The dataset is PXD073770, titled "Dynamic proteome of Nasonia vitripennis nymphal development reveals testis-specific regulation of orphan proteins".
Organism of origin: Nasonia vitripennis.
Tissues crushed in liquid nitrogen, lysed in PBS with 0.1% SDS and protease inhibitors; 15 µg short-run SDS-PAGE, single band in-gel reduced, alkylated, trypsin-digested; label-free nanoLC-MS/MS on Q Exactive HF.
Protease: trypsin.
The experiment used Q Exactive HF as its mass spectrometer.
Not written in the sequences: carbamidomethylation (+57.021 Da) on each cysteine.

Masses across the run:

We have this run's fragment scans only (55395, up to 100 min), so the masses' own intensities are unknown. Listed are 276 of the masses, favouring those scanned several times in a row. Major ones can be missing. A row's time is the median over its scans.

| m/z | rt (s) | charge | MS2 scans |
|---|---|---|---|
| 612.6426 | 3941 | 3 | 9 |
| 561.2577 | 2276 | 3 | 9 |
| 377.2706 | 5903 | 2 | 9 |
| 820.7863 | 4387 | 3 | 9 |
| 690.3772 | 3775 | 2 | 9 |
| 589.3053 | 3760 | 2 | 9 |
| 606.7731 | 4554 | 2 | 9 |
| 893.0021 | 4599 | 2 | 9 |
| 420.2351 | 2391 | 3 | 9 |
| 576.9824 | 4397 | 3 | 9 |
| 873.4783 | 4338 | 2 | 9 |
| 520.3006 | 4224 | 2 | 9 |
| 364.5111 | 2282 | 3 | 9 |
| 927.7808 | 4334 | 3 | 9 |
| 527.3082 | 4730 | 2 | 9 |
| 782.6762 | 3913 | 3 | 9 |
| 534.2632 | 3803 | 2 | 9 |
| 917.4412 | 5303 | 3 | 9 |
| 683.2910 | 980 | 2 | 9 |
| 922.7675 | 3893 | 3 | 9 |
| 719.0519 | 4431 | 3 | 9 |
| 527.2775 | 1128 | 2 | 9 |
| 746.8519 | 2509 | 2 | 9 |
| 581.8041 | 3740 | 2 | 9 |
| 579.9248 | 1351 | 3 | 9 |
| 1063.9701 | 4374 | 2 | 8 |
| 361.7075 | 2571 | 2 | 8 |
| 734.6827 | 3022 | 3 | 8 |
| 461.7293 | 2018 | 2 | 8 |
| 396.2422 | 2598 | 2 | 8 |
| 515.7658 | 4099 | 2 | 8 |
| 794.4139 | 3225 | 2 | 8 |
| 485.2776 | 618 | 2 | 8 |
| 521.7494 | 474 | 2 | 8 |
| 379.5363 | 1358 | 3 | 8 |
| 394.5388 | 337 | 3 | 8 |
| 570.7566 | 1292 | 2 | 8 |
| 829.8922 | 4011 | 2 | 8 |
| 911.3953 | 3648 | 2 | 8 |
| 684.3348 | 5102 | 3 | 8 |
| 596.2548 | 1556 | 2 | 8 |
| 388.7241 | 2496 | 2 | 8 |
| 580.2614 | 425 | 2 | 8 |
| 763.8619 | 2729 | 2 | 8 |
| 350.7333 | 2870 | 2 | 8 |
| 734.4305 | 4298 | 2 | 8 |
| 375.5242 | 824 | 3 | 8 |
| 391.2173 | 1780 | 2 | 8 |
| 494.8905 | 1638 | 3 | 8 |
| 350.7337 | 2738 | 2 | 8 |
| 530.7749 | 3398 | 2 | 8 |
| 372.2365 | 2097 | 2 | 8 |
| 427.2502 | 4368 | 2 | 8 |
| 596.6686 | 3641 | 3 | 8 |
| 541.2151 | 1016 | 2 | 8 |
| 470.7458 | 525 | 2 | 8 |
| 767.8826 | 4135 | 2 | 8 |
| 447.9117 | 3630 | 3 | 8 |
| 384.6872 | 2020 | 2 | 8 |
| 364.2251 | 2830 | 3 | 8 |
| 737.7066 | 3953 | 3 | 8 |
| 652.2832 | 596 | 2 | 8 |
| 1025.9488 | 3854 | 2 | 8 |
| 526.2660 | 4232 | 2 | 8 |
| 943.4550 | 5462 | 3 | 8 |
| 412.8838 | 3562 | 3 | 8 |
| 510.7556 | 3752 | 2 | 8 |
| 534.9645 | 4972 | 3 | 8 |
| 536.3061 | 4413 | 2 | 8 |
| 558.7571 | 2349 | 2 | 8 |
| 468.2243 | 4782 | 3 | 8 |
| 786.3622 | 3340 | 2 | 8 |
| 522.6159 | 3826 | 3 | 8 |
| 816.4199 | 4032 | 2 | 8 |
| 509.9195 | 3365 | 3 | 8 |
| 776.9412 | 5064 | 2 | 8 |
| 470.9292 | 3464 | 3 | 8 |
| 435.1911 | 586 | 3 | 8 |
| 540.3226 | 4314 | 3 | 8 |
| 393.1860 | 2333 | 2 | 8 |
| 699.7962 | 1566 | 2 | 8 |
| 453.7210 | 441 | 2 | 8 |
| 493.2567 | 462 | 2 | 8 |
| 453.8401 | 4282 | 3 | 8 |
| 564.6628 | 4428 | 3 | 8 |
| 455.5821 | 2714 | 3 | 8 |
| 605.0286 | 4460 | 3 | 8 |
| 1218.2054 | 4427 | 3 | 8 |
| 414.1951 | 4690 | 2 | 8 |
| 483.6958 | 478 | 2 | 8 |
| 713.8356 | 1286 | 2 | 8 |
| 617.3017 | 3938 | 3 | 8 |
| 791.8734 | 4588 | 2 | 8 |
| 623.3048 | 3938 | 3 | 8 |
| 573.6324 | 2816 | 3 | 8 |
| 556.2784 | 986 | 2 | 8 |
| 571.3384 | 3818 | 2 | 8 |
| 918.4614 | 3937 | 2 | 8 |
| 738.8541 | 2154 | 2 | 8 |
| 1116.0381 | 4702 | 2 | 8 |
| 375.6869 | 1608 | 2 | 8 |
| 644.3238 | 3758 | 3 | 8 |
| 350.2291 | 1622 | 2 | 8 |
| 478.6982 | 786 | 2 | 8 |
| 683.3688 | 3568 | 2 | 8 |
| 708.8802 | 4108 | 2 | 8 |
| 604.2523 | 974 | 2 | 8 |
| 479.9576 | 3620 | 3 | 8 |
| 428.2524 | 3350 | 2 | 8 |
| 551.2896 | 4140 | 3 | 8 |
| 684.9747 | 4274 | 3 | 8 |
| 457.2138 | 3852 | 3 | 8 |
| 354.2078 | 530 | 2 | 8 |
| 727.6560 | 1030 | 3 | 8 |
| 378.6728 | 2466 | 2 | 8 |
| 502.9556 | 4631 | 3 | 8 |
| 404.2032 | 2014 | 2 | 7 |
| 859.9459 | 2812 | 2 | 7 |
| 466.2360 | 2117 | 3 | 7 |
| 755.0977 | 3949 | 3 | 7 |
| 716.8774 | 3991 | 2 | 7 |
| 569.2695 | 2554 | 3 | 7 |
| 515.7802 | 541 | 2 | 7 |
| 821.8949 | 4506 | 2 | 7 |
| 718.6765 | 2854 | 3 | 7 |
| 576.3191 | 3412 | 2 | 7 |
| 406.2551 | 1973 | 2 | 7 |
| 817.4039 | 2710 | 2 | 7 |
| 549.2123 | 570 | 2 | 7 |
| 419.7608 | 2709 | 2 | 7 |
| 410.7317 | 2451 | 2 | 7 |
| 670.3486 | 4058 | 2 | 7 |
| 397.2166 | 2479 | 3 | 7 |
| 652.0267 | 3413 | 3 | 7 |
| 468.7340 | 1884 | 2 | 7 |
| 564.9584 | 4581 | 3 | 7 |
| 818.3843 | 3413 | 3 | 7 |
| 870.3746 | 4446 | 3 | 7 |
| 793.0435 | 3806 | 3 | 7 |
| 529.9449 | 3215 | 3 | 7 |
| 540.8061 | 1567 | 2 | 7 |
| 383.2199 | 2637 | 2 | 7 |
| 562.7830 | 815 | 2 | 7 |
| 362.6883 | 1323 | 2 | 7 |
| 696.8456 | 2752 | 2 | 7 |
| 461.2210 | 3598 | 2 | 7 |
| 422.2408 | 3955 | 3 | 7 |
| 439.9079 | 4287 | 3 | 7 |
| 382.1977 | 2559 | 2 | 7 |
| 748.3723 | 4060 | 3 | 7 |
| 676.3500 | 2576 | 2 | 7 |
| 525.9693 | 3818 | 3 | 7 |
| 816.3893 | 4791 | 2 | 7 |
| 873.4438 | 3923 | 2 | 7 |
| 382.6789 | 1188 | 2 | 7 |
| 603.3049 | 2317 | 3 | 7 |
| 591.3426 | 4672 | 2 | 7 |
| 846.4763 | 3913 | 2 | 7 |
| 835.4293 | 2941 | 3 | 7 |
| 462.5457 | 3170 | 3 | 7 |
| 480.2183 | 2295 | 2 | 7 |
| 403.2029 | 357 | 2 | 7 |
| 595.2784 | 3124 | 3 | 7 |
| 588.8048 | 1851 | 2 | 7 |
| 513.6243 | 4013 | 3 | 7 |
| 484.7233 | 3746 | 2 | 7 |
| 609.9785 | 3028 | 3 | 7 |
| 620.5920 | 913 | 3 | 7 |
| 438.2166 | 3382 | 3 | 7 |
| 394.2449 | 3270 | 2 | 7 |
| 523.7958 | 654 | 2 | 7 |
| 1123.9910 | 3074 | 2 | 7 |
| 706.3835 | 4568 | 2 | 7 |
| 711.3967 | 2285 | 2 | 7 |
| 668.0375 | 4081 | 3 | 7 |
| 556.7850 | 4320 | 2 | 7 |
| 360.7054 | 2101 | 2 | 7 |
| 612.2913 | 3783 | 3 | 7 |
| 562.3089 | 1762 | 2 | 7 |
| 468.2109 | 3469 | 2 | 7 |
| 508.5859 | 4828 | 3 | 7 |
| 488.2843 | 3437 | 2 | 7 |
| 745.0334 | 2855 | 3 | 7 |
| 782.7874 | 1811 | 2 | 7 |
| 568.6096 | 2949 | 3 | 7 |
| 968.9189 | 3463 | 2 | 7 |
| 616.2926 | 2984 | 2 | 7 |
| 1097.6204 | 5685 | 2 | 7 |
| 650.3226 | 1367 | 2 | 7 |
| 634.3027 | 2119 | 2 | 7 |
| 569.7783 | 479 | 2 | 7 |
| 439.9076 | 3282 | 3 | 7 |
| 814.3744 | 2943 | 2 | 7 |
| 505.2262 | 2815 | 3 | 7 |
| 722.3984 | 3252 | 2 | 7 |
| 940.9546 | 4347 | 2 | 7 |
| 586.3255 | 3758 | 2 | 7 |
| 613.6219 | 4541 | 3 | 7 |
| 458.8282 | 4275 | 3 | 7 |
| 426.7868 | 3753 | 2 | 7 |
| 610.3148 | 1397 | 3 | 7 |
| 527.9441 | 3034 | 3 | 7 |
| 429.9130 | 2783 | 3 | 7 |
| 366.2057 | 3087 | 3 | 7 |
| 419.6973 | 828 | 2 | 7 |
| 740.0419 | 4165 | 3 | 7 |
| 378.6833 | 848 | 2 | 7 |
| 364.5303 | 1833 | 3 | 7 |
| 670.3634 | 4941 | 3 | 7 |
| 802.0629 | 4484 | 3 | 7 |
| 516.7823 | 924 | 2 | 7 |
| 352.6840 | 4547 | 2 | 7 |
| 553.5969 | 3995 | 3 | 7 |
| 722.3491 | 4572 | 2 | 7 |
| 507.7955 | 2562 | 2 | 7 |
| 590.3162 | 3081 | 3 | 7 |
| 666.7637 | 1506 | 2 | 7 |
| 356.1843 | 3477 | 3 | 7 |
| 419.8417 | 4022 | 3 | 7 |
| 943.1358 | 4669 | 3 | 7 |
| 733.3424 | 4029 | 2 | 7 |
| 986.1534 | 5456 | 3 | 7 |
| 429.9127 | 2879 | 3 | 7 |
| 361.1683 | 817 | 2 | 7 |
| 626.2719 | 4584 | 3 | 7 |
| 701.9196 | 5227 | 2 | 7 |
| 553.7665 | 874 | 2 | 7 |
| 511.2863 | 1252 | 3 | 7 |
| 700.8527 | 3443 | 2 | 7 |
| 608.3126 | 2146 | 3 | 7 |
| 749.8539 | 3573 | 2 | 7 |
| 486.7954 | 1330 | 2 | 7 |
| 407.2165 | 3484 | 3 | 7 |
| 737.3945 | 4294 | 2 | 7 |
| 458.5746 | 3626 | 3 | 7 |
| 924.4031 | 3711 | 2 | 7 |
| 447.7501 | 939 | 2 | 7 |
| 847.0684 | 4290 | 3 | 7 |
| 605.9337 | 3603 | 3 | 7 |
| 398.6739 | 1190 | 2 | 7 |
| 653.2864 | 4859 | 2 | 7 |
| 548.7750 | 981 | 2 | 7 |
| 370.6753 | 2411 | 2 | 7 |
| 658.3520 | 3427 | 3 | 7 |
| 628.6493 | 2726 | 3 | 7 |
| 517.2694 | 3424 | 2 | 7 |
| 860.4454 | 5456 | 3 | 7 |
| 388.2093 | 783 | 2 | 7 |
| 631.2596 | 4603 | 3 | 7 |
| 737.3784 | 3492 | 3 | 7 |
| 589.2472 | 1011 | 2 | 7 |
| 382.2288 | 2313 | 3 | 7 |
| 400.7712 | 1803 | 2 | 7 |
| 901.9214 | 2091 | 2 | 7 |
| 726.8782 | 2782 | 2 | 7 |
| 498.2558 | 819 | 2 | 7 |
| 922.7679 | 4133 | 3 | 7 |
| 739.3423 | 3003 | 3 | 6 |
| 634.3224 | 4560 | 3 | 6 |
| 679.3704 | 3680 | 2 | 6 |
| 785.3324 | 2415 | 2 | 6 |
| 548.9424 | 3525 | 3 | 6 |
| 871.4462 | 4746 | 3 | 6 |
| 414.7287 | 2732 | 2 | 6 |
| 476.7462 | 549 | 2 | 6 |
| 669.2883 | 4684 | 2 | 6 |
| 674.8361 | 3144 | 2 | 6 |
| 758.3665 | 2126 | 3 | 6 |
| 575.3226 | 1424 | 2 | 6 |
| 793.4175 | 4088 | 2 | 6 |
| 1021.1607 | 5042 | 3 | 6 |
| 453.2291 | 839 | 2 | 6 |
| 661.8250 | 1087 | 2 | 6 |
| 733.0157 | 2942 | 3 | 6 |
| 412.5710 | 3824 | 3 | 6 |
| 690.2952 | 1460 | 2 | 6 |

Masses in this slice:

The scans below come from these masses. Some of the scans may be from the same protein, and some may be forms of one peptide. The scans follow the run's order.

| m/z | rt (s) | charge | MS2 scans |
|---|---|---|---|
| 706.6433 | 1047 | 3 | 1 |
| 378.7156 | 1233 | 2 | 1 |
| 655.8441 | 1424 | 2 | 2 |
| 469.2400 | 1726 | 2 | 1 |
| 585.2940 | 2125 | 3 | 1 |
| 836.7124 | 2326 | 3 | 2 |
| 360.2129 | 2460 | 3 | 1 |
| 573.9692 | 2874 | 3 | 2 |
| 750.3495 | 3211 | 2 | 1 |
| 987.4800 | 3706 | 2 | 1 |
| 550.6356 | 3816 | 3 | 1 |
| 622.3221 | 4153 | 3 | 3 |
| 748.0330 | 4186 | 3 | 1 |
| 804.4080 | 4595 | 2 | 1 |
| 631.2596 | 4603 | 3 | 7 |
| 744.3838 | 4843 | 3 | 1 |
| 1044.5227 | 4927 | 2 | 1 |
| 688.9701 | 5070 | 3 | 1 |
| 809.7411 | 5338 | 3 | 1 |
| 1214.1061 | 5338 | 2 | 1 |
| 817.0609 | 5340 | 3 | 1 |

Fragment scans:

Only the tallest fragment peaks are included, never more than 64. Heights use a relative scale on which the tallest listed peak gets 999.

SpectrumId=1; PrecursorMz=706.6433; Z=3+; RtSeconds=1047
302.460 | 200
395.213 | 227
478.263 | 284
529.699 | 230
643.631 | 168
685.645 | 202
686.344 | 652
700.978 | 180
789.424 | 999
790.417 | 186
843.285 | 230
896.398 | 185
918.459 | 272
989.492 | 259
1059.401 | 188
Top hit: (+42.01)-M(+15.99)HENSGETGGAAESGGLRGDK (0.90)
Marked peaks:
395.213 y8(2+)
529.699 b10(2+)
700.978 p-17(3+)
789.424 y8
843.285 b7
896.398 y19(2+)
918.459 y9
989.492 y10

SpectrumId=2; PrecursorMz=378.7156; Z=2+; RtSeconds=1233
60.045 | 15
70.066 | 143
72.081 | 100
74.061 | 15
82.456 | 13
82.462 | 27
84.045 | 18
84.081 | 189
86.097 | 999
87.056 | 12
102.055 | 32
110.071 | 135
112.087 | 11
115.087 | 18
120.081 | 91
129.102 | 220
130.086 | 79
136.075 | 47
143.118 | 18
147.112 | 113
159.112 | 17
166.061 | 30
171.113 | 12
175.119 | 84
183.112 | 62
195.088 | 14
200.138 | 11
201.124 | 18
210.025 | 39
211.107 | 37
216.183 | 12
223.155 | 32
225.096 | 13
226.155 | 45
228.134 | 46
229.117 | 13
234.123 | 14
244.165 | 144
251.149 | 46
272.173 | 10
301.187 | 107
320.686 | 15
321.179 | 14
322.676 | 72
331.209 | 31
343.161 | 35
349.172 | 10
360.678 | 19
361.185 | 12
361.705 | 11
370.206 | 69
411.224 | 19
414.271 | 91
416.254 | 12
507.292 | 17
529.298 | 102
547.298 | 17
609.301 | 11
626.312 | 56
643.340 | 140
Top hit: LNDLGPK (0.99)
Marked peaks:
70.066 imm P
84.081 imm K-17
86.097 imm L/I
87.056 imm N
129.102 y1-18
130.086 y1-17
143.118 LG-28 internal
147.112 y1
171.113 LG internal
200.138 a2
201.124 DL-28 internal
211.107 b2-17
226.155 y2-18
228.134 b2
229.117 DL internal
244.165 y2
301.187 y3
343.161 b3
370.206 p-17(2+)
414.271 y4
529.298 y5
626.312 y6-17
643.340 y6

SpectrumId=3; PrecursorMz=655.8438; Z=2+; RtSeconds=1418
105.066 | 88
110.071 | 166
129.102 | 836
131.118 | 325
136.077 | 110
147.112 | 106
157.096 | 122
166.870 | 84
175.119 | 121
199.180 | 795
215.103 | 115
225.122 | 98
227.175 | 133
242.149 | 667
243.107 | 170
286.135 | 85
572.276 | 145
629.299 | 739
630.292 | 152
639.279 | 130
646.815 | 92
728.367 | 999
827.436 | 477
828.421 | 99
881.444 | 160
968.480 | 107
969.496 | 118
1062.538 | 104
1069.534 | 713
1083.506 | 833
Top hit: LQNQVVGPNGER (0.99)
Marked peaks:
129.102 VG-28 internal
157.096 VG internal
175.119 y1
225.122 b2-17
242.149 b2
243.107 QN internal
572.276 y5
629.299 y6
728.367 y7
827.436 y8
1069.534 y10

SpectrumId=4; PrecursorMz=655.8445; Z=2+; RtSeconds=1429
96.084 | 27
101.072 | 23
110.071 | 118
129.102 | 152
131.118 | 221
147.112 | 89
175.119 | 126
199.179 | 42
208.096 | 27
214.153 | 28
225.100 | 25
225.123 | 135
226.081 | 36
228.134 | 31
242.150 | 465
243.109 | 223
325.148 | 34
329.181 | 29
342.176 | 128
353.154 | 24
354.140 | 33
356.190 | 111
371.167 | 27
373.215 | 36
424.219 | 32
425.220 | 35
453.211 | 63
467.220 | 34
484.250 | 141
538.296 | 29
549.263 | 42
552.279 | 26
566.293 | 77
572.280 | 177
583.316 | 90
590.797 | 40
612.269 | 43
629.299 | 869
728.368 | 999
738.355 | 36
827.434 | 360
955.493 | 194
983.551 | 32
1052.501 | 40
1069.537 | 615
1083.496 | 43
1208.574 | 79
Same precursor as scan 3 and at about the same time. The peaks in common include that scan's b2, y1, y5, y6, y7, y8 and y10.
Top hit: LQNQVVGPNGER (0.99)
Marked peaks:
101.072 imm Q
175.119 y1
214.153 a2
225.123 b2-17
228.134 QV internal
242.150 b2
243.109 QN internal
342.176 NQV internal
356.190 b3
371.167 QNQ internal
467.220 b4-17
484.250 b4
566.293 b5-17
572.280 y5
583.316 b5
612.269 y6-17
629.299 y6
728.368 y7
827.434 y8
955.493 y9
1052.501 y10-17
1069.537 y10

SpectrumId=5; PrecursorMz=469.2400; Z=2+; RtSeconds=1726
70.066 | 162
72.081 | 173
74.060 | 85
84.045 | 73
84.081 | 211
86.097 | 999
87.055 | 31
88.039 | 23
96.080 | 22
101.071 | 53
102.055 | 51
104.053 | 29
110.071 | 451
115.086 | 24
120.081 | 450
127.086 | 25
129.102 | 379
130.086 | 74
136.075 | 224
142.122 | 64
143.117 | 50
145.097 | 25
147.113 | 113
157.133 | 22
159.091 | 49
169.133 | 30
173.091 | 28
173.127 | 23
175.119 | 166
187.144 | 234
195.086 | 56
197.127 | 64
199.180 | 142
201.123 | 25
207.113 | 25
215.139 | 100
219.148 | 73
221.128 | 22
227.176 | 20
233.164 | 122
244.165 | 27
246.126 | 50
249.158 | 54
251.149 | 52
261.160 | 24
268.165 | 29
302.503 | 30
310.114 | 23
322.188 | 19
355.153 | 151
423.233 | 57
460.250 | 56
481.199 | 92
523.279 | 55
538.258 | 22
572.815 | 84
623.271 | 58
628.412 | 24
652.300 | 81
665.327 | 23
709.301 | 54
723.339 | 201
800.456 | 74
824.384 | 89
Top hit: LTANDTFR (0.99)
Marked peaks:
74.060 imm T
86.097 imm L/I
87.055 imm N
88.039 imm D
120.081 imm F
175.119 y1
187.144 a2
197.127 b2-18
215.139 b2
268.165 b3-18
322.188 y2
423.233 y3
538.258 y4
652.300 y5
723.339 y6
824.384 y7

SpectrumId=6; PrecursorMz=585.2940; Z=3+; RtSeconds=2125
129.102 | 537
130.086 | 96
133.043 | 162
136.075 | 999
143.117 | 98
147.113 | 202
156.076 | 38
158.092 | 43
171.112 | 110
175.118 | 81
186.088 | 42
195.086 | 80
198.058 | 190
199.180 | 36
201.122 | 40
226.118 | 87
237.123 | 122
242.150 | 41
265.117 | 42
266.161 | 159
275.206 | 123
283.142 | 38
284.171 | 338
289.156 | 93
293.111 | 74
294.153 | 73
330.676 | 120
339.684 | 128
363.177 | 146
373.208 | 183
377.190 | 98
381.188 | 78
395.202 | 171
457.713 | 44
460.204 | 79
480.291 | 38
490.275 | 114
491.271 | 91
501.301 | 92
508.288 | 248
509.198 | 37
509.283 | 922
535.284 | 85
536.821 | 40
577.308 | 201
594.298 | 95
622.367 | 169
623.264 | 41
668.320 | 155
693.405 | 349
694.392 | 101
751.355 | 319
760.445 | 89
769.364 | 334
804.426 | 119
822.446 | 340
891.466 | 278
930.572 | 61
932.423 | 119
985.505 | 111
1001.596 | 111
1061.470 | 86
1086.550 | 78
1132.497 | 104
Top hit: HGVTICTYEALPQHK (0.99)
Marked peaks:
129.102 y1-18
130.086 y1-17
133.043 imm C(cam)
136.075 imm Y
147.113 y1
195.086 b2
201.122 VT internal
226.118 PQ internal
237.123 TY-28 internal
265.117 TY internal
266.161 a3
284.171 y2
293.111 YE internal
294.153 b3
363.177 PQH internal
377.190 b4-18
395.202 b4
457.713 b8-18(2+)
480.291 a5
490.275 b5-18
491.271 y4-18
508.288 b5
509.283 y4
622.367 y5
668.320 b6
693.405 y6
751.355 b7-18
769.364 b7
804.426 y7-18
822.446 y7
932.423 b8
985.505 y8
1061.470 b9
1086.550 y9
1132.497 b10

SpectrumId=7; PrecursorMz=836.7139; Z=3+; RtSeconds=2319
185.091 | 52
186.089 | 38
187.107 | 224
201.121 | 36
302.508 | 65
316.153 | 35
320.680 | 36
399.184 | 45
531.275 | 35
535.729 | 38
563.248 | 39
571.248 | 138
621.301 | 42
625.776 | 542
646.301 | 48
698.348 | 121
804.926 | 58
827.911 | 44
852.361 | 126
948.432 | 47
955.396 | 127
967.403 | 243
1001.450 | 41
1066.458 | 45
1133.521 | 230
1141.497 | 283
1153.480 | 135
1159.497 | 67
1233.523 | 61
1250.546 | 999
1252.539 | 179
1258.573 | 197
Top hit: SVESKDPEEASVPSVDCANTCVK (0.99)
Marked peaks:
185.091 PS internal
186.089 AN internal
187.107 b2
316.153 b3
399.184 PSVD internal
531.275 b5
571.248 b11-18(2+)
621.301 y5
625.776 y11(2+)
646.301 b6
852.361 y7
967.403 y8
1001.450 b9
1066.458 y9
1141.497 b11-18
1153.480 y10
1159.497 b11
1233.523 y11-17
1250.546 y11
1258.573 b12

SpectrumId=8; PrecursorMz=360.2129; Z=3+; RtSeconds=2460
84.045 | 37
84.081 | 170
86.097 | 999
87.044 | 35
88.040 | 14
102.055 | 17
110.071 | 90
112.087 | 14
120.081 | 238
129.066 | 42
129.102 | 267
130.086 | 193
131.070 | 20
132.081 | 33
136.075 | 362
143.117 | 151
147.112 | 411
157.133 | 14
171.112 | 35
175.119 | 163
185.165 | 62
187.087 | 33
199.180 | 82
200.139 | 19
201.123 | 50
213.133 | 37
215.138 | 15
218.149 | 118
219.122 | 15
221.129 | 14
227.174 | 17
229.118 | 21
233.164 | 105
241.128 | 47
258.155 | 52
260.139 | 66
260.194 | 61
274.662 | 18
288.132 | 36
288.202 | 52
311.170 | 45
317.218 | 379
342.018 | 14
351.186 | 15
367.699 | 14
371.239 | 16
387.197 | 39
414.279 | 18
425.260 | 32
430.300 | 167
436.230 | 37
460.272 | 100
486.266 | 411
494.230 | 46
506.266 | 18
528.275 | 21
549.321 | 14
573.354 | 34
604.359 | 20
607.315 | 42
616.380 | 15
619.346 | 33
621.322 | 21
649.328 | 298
Top hit: TRIDYIGLK (0.99)
Marked peaks:
84.081 imm K-17
86.097 imm L/I
88.040 imm D
112.087 imm R-17
129.102 y1-18
130.086 y1-17
136.075 imm Y
143.117 IG-28 internal
147.112 y1
171.112 IG internal
201.123 ID-28 internal
229.118 ID internal
241.128 b2-17
258.155 b2
260.194 y2
317.218 y3
371.239 b3
430.300 y4
486.266 b4
649.328 b5

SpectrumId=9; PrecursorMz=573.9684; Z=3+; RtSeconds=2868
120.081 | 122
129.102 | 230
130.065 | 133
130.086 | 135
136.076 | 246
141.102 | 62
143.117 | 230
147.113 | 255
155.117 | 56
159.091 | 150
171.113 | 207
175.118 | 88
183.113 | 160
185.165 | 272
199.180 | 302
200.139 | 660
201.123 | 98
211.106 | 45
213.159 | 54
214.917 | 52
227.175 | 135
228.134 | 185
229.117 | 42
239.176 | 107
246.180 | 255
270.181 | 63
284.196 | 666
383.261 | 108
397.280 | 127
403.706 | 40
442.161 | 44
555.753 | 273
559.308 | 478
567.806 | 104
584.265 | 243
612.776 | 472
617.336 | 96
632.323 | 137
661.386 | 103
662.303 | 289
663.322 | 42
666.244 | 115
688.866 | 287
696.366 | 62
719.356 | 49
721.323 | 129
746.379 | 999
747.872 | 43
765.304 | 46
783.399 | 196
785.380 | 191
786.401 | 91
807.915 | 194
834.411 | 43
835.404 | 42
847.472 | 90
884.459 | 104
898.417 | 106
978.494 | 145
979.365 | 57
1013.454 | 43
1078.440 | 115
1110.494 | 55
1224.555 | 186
Top hit: GLIIVGGPDDSHPSEVK (0.99)
Marked peaks:
129.102 y1-18
130.086 y1-17
143.117 a2
147.113 y1
171.113 b2
246.180 y2
270.181 IVG internal
284.196 b3
397.280 b4
555.753 y10(2+)
559.308 y5
584.265 y11(2+)
612.776 y12(2+)
696.366 y6
783.399 y7
898.417 y8
1013.454 y9
1110.494 y10
1224.555 y12

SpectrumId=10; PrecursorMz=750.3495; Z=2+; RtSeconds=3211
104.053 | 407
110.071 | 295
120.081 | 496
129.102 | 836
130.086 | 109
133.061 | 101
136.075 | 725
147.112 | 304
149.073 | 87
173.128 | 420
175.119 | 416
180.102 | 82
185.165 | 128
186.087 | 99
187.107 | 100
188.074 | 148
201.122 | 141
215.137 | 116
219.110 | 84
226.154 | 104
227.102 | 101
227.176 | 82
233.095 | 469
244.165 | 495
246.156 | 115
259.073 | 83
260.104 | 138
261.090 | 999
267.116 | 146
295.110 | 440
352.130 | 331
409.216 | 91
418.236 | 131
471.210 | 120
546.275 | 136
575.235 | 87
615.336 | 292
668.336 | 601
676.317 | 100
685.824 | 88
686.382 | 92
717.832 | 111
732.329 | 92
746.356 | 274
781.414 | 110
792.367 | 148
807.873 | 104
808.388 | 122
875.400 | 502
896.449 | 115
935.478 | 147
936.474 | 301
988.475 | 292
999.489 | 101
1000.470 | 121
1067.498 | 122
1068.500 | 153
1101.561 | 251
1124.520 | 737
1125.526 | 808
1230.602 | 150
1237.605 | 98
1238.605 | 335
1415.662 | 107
Top hit: MEIGGDN(+0.98)LSYATAR picked at isotope +1 (0.80); else MEIGGDNLSYATAR picked at isotope +2 (0.10)
Either deamidation, or the instrument picked a heavier isotope.
Marked peaks for the leading candidate:
104.053 imm M
136.075 imm Y
175.119 y1
233.095 a2
246.156 y2
261.090 b2
418.236 y4
668.336 y6
781.414 y7
896.449 y8
1068.500 y10
1125.526 y11
1238.605 y12

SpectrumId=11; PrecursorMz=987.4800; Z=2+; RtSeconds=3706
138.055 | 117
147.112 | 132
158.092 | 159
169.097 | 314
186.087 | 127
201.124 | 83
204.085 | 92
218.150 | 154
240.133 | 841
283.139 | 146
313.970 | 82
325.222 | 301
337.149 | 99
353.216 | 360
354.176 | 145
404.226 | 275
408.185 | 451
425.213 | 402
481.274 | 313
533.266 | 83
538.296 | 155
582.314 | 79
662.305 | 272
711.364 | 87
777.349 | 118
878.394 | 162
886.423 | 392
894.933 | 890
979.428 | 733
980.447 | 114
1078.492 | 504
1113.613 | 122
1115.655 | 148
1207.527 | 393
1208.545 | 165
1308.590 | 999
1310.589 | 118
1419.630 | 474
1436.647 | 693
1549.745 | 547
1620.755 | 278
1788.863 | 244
Top hit: NAPAALQTEVTTDEEWAK (0.99)
Marked peaks:
147.112 y1
158.092 a2
169.097 AP internal
186.087 b2
201.124 y2-17
218.150 y2
240.133 APA internal
283.139 b3
337.149 b4-17
353.216 PAAL internal
354.176 b4
404.226 y3
408.185 b5-17
425.213 b5
481.274 PAALQ internal
533.266 y4
538.296 b6
662.305 y5
777.349 y6
878.394 y7
886.423 y16-17(2+)
894.933 y16(2+)
979.428 y8
1078.492 y9
1207.527 y10
1308.590 y11
1419.630 y12-17
1436.647 y12
1549.745 y13
1620.755 y14
1788.863 y16

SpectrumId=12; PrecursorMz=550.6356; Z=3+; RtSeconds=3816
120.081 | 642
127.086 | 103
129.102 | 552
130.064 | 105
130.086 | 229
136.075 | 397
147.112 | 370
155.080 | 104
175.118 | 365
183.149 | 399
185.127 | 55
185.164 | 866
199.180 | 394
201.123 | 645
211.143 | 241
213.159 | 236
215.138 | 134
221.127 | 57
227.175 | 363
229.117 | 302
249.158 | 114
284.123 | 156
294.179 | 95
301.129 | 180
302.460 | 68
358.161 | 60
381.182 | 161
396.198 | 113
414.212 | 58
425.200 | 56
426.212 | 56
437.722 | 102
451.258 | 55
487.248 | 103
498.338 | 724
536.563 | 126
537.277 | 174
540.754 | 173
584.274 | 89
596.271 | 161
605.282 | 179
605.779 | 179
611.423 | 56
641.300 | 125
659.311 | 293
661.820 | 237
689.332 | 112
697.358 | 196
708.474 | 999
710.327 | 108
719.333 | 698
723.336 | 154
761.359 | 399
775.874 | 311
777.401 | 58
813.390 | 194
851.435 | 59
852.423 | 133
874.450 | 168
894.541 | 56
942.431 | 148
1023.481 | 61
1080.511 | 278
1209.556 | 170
Top hit: HYLSTGPGEPLPLLR (0.90)
Marked peaks:
136.075 imm Y
175.118 y1
284.123 PGE internal
301.129 b2
396.198 b3-18
414.212 b3
498.338 y4
584.274 b5-18
611.423 y5
641.300 b6-18
659.311 b6
708.474 y6
813.390 b8
894.541 y8
942.431 b9
Probable second peptide in the scan: VLDLEGGDKGEWGFK [z=3] - y1 147.112, b2 213.159, y2 294.179, y4 537.277, y7 851.435, y9 1023.481, y10 1080.511, y11 1209.556

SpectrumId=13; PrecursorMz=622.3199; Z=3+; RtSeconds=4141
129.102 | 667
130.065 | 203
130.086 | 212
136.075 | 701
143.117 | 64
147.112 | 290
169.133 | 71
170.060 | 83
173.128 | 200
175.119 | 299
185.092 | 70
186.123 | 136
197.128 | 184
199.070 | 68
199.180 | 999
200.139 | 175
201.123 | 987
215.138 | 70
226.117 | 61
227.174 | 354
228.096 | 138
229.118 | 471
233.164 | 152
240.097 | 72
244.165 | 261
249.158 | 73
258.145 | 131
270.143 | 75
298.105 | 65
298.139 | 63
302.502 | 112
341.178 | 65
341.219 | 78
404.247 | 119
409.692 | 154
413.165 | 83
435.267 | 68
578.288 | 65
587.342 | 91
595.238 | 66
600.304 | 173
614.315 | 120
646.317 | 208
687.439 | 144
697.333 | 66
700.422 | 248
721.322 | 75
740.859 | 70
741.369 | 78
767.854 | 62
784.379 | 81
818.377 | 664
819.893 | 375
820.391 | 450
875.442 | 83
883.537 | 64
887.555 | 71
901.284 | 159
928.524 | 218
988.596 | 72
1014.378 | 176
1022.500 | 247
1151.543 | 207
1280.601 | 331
Top hit: LIASSIEEFENEVKEK (0.90)
Marked peaks:
129.102 y1-18
130.086 y1-17
147.112 y1
199.180 a2
227.174 b2
258.145 y2-18
404.247 y3
697.333 y11(2+)
740.859 y12(2+)
784.379 y13(2+)
819.893 y14(2+)
820.391 y14(2+)+i
875.442 y7
1022.500 y8
1151.543 y9
1280.601 y10

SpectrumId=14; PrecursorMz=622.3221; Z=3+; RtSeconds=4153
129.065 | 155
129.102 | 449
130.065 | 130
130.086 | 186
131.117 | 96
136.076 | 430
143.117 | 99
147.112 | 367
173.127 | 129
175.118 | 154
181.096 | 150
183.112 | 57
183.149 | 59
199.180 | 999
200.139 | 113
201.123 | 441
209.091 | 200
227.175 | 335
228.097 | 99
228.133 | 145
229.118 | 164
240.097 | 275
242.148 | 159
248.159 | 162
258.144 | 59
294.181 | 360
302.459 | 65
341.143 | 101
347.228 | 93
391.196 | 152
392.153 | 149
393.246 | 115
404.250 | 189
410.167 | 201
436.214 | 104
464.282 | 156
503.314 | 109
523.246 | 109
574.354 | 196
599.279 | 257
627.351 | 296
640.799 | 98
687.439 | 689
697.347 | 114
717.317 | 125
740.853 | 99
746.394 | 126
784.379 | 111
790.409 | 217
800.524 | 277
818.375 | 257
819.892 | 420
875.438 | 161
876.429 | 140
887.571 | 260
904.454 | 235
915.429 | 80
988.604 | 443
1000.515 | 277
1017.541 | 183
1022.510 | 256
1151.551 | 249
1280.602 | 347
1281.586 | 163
Same precursor as scan 13 and at about the same time. Shared peaks include scan 13's y7, y8, y9, y10, y11(2+), y12(2+), y13(2+) and y14(2+).
Top hit: LIASSIEEFENEVKEK (0.99)
Marked peaks:
129.102 y1-18
130.086 y1-17
147.112 y1
199.180 a2
227.175 b2
258.144 y2-18
404.250 y3
503.314 y4
640.799 y10(2+)
697.347 y11(2+)
740.853 y12(2+)
746.394 y6
784.379 y13(2+)
819.892 y14(2+)
875.438 y7
876.429 y15(2+)
1022.510 y8
1151.551 y9
1280.602 y10

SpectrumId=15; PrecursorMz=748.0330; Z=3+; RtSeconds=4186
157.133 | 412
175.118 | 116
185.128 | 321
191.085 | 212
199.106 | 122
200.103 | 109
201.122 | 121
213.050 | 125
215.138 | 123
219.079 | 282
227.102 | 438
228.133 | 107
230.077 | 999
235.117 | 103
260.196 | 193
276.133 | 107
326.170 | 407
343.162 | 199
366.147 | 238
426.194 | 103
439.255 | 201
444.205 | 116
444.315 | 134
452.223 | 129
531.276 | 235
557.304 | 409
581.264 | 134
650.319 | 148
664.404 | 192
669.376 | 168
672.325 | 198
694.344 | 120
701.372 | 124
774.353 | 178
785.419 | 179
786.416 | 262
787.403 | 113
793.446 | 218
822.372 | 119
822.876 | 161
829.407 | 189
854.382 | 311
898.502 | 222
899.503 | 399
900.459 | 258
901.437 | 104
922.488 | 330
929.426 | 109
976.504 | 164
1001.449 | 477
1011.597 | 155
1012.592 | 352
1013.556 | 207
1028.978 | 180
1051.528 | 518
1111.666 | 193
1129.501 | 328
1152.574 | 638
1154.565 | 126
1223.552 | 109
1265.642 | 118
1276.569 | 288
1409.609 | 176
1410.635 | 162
Top hit: ALAQVNPHWDDETLFQEAR picked at isotope +2 (0.50); else ALAQVN(+0.98)PHWDDETLFQEAR picked at isotope +1 (0.15)
Either deamidation, or the instrument picked a heavier isotope.
Marked peaks for the leading candidate:
157.133 a2
175.118 y1
185.128 b2
650.319 y5
822.372 y13(2+)
822.876 y13(2+)+i
1223.552 y10
1409.609 y11

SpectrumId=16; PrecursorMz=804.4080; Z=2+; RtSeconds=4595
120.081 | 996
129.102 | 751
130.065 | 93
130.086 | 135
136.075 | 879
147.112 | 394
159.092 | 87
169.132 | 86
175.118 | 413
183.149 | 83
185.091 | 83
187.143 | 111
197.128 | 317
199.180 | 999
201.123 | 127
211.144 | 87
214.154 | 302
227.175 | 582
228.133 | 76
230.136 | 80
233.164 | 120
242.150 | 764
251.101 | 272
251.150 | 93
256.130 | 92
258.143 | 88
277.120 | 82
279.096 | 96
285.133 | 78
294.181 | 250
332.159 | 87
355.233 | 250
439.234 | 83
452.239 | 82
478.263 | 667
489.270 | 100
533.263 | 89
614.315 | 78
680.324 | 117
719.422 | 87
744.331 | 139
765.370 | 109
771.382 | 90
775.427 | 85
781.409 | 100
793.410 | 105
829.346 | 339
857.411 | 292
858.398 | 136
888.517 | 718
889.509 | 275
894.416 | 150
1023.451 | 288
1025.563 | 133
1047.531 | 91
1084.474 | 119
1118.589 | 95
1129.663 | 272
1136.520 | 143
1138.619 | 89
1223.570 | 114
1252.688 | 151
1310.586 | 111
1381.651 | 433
Compared with scan 13, the neutral mass is about 257.14 Da lighter. Shared peaks include that scan's b2 and y1. Moved by the same mass: that scan's y8 to 765.370 (y6 here), y9 to 894.416 (y7 here), y10 to 1023.451 (y8 here).
Top hit: LIASSIEEFENEVK (0.90)
Marked peaks:
120.081 imm F
129.102 y1-18
130.086 y1-17
147.112 y1
199.180 a2
227.175 b2
489.270 y4
765.370 y6
894.416 y7
1023.451 y8
1136.520 y9
1223.570 y10
1310.586 y11
1381.651 y12

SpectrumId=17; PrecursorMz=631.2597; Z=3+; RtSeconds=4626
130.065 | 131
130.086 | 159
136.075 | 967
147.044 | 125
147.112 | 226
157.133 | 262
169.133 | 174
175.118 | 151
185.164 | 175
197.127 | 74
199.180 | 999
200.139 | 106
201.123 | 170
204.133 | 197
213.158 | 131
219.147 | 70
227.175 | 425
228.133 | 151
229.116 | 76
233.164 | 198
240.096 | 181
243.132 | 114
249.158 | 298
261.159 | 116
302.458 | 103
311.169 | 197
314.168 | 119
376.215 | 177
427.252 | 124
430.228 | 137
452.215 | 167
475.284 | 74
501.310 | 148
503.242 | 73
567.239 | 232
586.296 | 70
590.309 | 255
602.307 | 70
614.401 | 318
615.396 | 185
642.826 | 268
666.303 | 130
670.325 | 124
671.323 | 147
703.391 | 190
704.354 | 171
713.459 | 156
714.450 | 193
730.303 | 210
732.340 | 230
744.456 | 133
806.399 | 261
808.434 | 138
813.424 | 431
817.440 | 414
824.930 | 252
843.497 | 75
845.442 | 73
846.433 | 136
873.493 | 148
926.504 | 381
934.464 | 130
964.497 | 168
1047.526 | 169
Top hit: none found
A peptide near this m/z would explain some peaks: AIYHTLNLFNLDVTQK [z=3] - y1 147.112, y4 475.284, b5 586.296, b7 813.424, y7 817.440, b8 926.504

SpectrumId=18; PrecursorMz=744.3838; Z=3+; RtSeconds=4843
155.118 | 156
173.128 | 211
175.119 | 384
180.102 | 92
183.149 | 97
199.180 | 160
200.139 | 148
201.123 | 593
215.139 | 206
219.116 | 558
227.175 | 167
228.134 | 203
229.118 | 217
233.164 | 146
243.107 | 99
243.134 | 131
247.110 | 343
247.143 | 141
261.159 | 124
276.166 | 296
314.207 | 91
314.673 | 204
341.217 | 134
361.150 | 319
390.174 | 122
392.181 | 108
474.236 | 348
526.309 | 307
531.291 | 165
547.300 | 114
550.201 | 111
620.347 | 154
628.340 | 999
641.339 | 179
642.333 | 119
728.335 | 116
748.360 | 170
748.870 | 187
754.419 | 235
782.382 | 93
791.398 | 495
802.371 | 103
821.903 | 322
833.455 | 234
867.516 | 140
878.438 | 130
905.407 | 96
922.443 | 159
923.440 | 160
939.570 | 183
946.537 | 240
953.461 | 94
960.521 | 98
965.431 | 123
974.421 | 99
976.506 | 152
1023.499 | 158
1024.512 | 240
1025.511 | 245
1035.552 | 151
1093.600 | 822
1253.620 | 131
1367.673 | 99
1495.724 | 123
Top hit: M(+15.99)VNLIFGANCPELLDHLTR picked at isotope +2 (0.99)
Marked peaks:
175.119 y1
199.180 LI-28 internal
200.139 NL-28 internal
201.123 LD-28 internal
215.139 LT internal
219.116 a2
227.175 LI internal
228.134 NL internal
229.118 LD internal
233.164 IF-28 internal
243.107 GAN internal
243.134 EL internal
247.110 b2
261.159 IF internal
276.166 y2
341.217 NLI internal
361.150 b3
390.174 FGAN internal
474.236 b4
526.309 y4
547.300 y9(2+)
641.339 y5
748.360 y13(2+)
754.419 y6
791.398 b7
821.903 y14(2+)
867.516 y7
878.438 y15(2+)
976.506 b9
1093.600 y9
1253.620 y10
1367.673 y11
1495.724 y13

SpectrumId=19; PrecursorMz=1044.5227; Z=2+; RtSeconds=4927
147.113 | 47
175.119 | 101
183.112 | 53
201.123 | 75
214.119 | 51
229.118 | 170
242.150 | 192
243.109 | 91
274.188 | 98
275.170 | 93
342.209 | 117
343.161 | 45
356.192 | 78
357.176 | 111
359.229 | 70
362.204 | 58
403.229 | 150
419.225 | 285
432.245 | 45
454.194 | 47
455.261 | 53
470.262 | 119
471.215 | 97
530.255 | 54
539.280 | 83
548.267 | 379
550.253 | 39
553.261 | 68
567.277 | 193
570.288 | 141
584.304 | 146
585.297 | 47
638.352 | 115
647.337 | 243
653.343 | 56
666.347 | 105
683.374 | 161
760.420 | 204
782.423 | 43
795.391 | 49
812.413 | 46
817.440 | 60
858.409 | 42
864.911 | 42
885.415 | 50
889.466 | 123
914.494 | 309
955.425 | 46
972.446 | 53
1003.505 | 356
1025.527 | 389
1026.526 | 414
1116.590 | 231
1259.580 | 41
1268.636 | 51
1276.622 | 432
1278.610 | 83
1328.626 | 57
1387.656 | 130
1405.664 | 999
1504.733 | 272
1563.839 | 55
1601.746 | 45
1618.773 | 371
Top hit: IDLQNVECLNELVEGSGAK (0.99)
Marked peaks:
147.113 y1
201.123 a2
214.119 NV internal
229.118 b2
242.150 LQ internal
243.109 QN internal
275.170 y3
343.161 NVE internal
356.192 LQN internal
357.176 DLQ internal
362.204 y4
419.225 y5
455.261 LQNV internal
470.262 b4
530.255 y6-18
548.267 y6
567.277 b5-17
584.304 b5
647.337 y7
666.347 b6-17
683.374 b6
760.420 y8
795.391 b7-17
812.413 b7
864.911 y16-18(2+)
889.466 y9
955.425 b8-17
972.446 b8
1003.505 y10
1116.590 y11
1276.622 y12
1328.626 b11
1387.656 y13-18
1405.664 y13
1504.733 y14
1601.746 y15-17
1618.773 y15

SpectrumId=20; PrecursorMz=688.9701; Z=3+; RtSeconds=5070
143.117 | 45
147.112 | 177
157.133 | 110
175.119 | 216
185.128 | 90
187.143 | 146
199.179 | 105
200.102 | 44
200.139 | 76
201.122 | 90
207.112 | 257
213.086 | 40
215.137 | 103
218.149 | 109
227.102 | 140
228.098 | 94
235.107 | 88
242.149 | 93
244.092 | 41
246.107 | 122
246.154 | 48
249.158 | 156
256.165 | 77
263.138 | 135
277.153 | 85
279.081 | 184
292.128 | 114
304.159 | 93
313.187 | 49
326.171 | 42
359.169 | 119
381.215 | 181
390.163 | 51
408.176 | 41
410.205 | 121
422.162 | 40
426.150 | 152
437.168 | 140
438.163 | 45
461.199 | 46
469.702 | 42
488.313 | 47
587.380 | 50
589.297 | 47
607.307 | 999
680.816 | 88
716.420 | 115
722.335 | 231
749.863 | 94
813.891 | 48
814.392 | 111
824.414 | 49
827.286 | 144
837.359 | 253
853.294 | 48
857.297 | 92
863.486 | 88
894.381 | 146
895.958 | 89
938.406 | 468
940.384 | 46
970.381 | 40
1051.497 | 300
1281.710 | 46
Top hit: unknown

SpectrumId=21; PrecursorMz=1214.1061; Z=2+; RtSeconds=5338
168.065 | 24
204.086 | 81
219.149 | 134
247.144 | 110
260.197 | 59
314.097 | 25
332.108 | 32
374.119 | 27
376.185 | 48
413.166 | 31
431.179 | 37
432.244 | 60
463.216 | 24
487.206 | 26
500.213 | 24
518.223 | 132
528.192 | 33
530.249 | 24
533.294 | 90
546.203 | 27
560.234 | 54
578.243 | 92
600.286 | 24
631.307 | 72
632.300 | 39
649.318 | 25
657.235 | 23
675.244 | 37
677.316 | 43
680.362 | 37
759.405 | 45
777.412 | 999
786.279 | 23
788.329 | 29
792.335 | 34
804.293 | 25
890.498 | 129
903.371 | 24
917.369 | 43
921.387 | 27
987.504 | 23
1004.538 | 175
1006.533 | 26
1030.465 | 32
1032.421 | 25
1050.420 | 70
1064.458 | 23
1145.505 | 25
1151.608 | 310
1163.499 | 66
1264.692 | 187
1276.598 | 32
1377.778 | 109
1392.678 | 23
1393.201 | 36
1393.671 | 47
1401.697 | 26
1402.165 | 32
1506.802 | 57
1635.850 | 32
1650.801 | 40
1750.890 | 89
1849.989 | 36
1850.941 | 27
Top hit: FVESDVDEELLFNIPFTGDIK (0.99)
Marked peaks:
219.149 a2
247.144 b2
260.197 y2
314.097 ESD-18 internal
332.108 ESD internal
374.119 DEE internal
376.185 b3
431.179 VESD internal
432.244 y4
463.216 b4
487.206 DEEL internal
518.223 PFTGD internal
533.294 y5
560.234 b5-18
578.243 b5
631.307 PFTGDI internal
649.318 a6
677.316 b6
680.362 y6
759.405 y7-18
777.412 y7
792.335 b7
890.498 y8
903.371 b8-18
921.387 b8
987.504 y9-17
1004.538 y9
1032.421 b9-18
1050.420 b9
1145.505 b10-18
1151.608 y10
1163.499 b10
1264.692 y11
1276.598 b11
1377.778 y12
1506.802 y13
1635.850 y14
1650.801 b14
1750.890 y15
1849.989 y16

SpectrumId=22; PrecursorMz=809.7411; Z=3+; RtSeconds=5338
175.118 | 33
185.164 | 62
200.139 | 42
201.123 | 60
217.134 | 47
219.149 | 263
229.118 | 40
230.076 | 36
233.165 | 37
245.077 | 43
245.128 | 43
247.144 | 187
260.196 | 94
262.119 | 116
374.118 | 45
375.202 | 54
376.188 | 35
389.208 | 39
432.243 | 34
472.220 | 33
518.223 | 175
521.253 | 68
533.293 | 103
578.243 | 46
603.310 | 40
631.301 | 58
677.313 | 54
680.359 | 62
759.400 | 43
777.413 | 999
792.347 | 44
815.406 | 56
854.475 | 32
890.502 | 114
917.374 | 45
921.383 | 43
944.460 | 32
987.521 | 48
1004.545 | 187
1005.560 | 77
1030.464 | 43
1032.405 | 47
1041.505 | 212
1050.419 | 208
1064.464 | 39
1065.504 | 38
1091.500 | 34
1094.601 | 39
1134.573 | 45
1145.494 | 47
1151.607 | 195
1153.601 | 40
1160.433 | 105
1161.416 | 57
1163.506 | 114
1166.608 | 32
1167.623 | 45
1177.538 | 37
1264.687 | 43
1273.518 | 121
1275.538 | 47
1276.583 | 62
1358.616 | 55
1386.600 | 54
The same neutral mass as scan 21, in a different charge state and at about the same time. Recurring here: that scan's y4, y5, y6, y7, y8, y9, y10 and y11.
Top hit: FVESDVDEELLFNIPFTGDIK (0.99)
Marked peaks:
201.123 VE-28 internal
217.134 PF-28 internal
219.149 a2
229.118 VE internal
245.077 DE internal
245.128 PF internal
247.144 b2
260.196 y2
262.119 FN internal
374.118 DEE internal
375.202 LFN internal
376.188 b3
389.208 y7(2+)
432.243 y4
518.223 PFTGD internal
533.293 y5
578.243 b5
677.313 b6
680.359 y6
759.400 y7-18
777.413 y7
792.347 b7
890.502 y8
921.383 b8
987.521 y9-17
1004.545 y9
1032.405 b9-18
1050.419 b9
1134.573 y10-17
1145.494 b10-18
1151.607 y10
1163.506 b10
1264.687 y11
1276.583 b11

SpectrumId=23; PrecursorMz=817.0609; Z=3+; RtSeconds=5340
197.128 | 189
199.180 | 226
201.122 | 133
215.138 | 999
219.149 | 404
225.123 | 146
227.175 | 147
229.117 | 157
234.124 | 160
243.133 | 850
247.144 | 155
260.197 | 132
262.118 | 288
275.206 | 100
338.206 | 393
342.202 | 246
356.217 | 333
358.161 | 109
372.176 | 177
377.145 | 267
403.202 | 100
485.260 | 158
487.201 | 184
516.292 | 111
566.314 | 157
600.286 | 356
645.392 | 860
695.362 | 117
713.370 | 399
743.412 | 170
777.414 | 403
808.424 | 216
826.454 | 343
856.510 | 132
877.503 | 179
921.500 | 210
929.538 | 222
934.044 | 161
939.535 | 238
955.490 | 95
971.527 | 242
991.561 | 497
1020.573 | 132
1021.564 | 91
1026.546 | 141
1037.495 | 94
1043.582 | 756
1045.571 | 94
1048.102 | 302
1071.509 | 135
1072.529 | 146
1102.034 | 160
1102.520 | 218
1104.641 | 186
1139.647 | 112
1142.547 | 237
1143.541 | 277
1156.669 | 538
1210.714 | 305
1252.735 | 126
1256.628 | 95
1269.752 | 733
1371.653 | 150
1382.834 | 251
Top hit: not identified

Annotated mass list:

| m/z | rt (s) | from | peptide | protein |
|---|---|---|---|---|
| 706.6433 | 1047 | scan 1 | (+42.01)-M(+15.99)HENSGETGGAAESGGLRGDK | Uncharacterized protein (A0A7M7ISP6) |
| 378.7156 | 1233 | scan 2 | LNDLGPK | Mitochondrial glutamate carrier 2 (A0A7M7HD32) |
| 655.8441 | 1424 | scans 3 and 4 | LQNQVVGPNGER | Mitochondrial glutamate carrier 2 (A0A7M7HD32) |
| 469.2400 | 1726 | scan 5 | LTANDTFR | Mitochondrial glutamate carrier 2 (A0A7M7HD32) |
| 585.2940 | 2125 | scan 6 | HGVTICTYEALPQHK | PITH domain-containing protein (A0A7M7QQ03) |
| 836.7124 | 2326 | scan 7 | SVESKDPEEASVPSVDCANTCVK | Spermatogenesis-associated protein 20-like TRX domain-containing protein (A0A7M7IRM1) |
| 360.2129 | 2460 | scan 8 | TRIDYIGLK | PITH domain-containing protein (A0A7M7QQ03) |
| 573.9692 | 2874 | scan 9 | GLIIVGGPDDSHPSEVK | PITH domain-containing protein (A0A7M7QQ03) |
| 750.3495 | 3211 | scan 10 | MEIGGDN(+0.98)LSYATAR picked at isotope +1 (uncertain) | Uncharacterized protein (A0A7M7ISP6) |
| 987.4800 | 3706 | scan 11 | NAPAALQTEVTTDEEWAK | Uncharacterized protein (A0A7M7ISP6) |
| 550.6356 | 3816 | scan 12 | HYLSTGPGEPLPLLR | Mitochondrial glutamate carrier 2 (A0A7M7HD32) |
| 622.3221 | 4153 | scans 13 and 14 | LIASSIEEFENEVKEK | Uncharacterized protein (A0A7M7ISP6) |
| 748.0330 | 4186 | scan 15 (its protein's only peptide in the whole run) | ALAQVNPHWDDETLFQEAR picked at isotope +2 (uncertain) | Chorion peroxidase (A0A7M7QHG0), if the peptide is right (rests on one peptide) |
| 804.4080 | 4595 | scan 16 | LIASSIEEFENEVK | Uncharacterized protein (A0A7M7ISP6) |
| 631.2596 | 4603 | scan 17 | unknown | - |
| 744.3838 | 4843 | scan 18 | M(+15.99)VNLIFGANCPELLDHLTR picked at isotope +2 | Uncharacterized protein (A0A7M7ISP6) |
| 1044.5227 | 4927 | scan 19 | IDLQNVECLNELVEGSGAK | PITH domain-containing protein (A0A7M7QQ03) |
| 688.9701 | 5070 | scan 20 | unknown | - |
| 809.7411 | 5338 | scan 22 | FVESDVDEELLFNIPFTGDIK | PITH domain-containing protein (A0A7M7QQ03) |
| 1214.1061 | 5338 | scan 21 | FVESDVDEELLFNIPFTGDIK | PITH domain-containing protein (A0A7M7QQ03) |
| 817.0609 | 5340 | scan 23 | unknown | - |

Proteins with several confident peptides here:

- Scans 1, 10, 11, 13, 14, 16 and 18: 6 peptides of Uncharacterized protein (A0A7M7ISP6). These scans cover residues 1-21, 29-46, 78-91, 117-135 and 429-444 of its 513 residues.
- Scans 2, 3, 4, 5 and 12: 4 peptides of Mitochondrial glutamate carrier 2 (A0A7M7HD32). These scans cover residues 45-56, 96-118 and 212-218 of its 319 residues.
- Scans 6, 8, 9, 19, 21 and 22: 5 peptides of PITH domain-containing protein (A0A7M7QQ03). These scans cover residues 26-44, 58-78, 81-97, 156-164 and 173-187 of its 190 residues.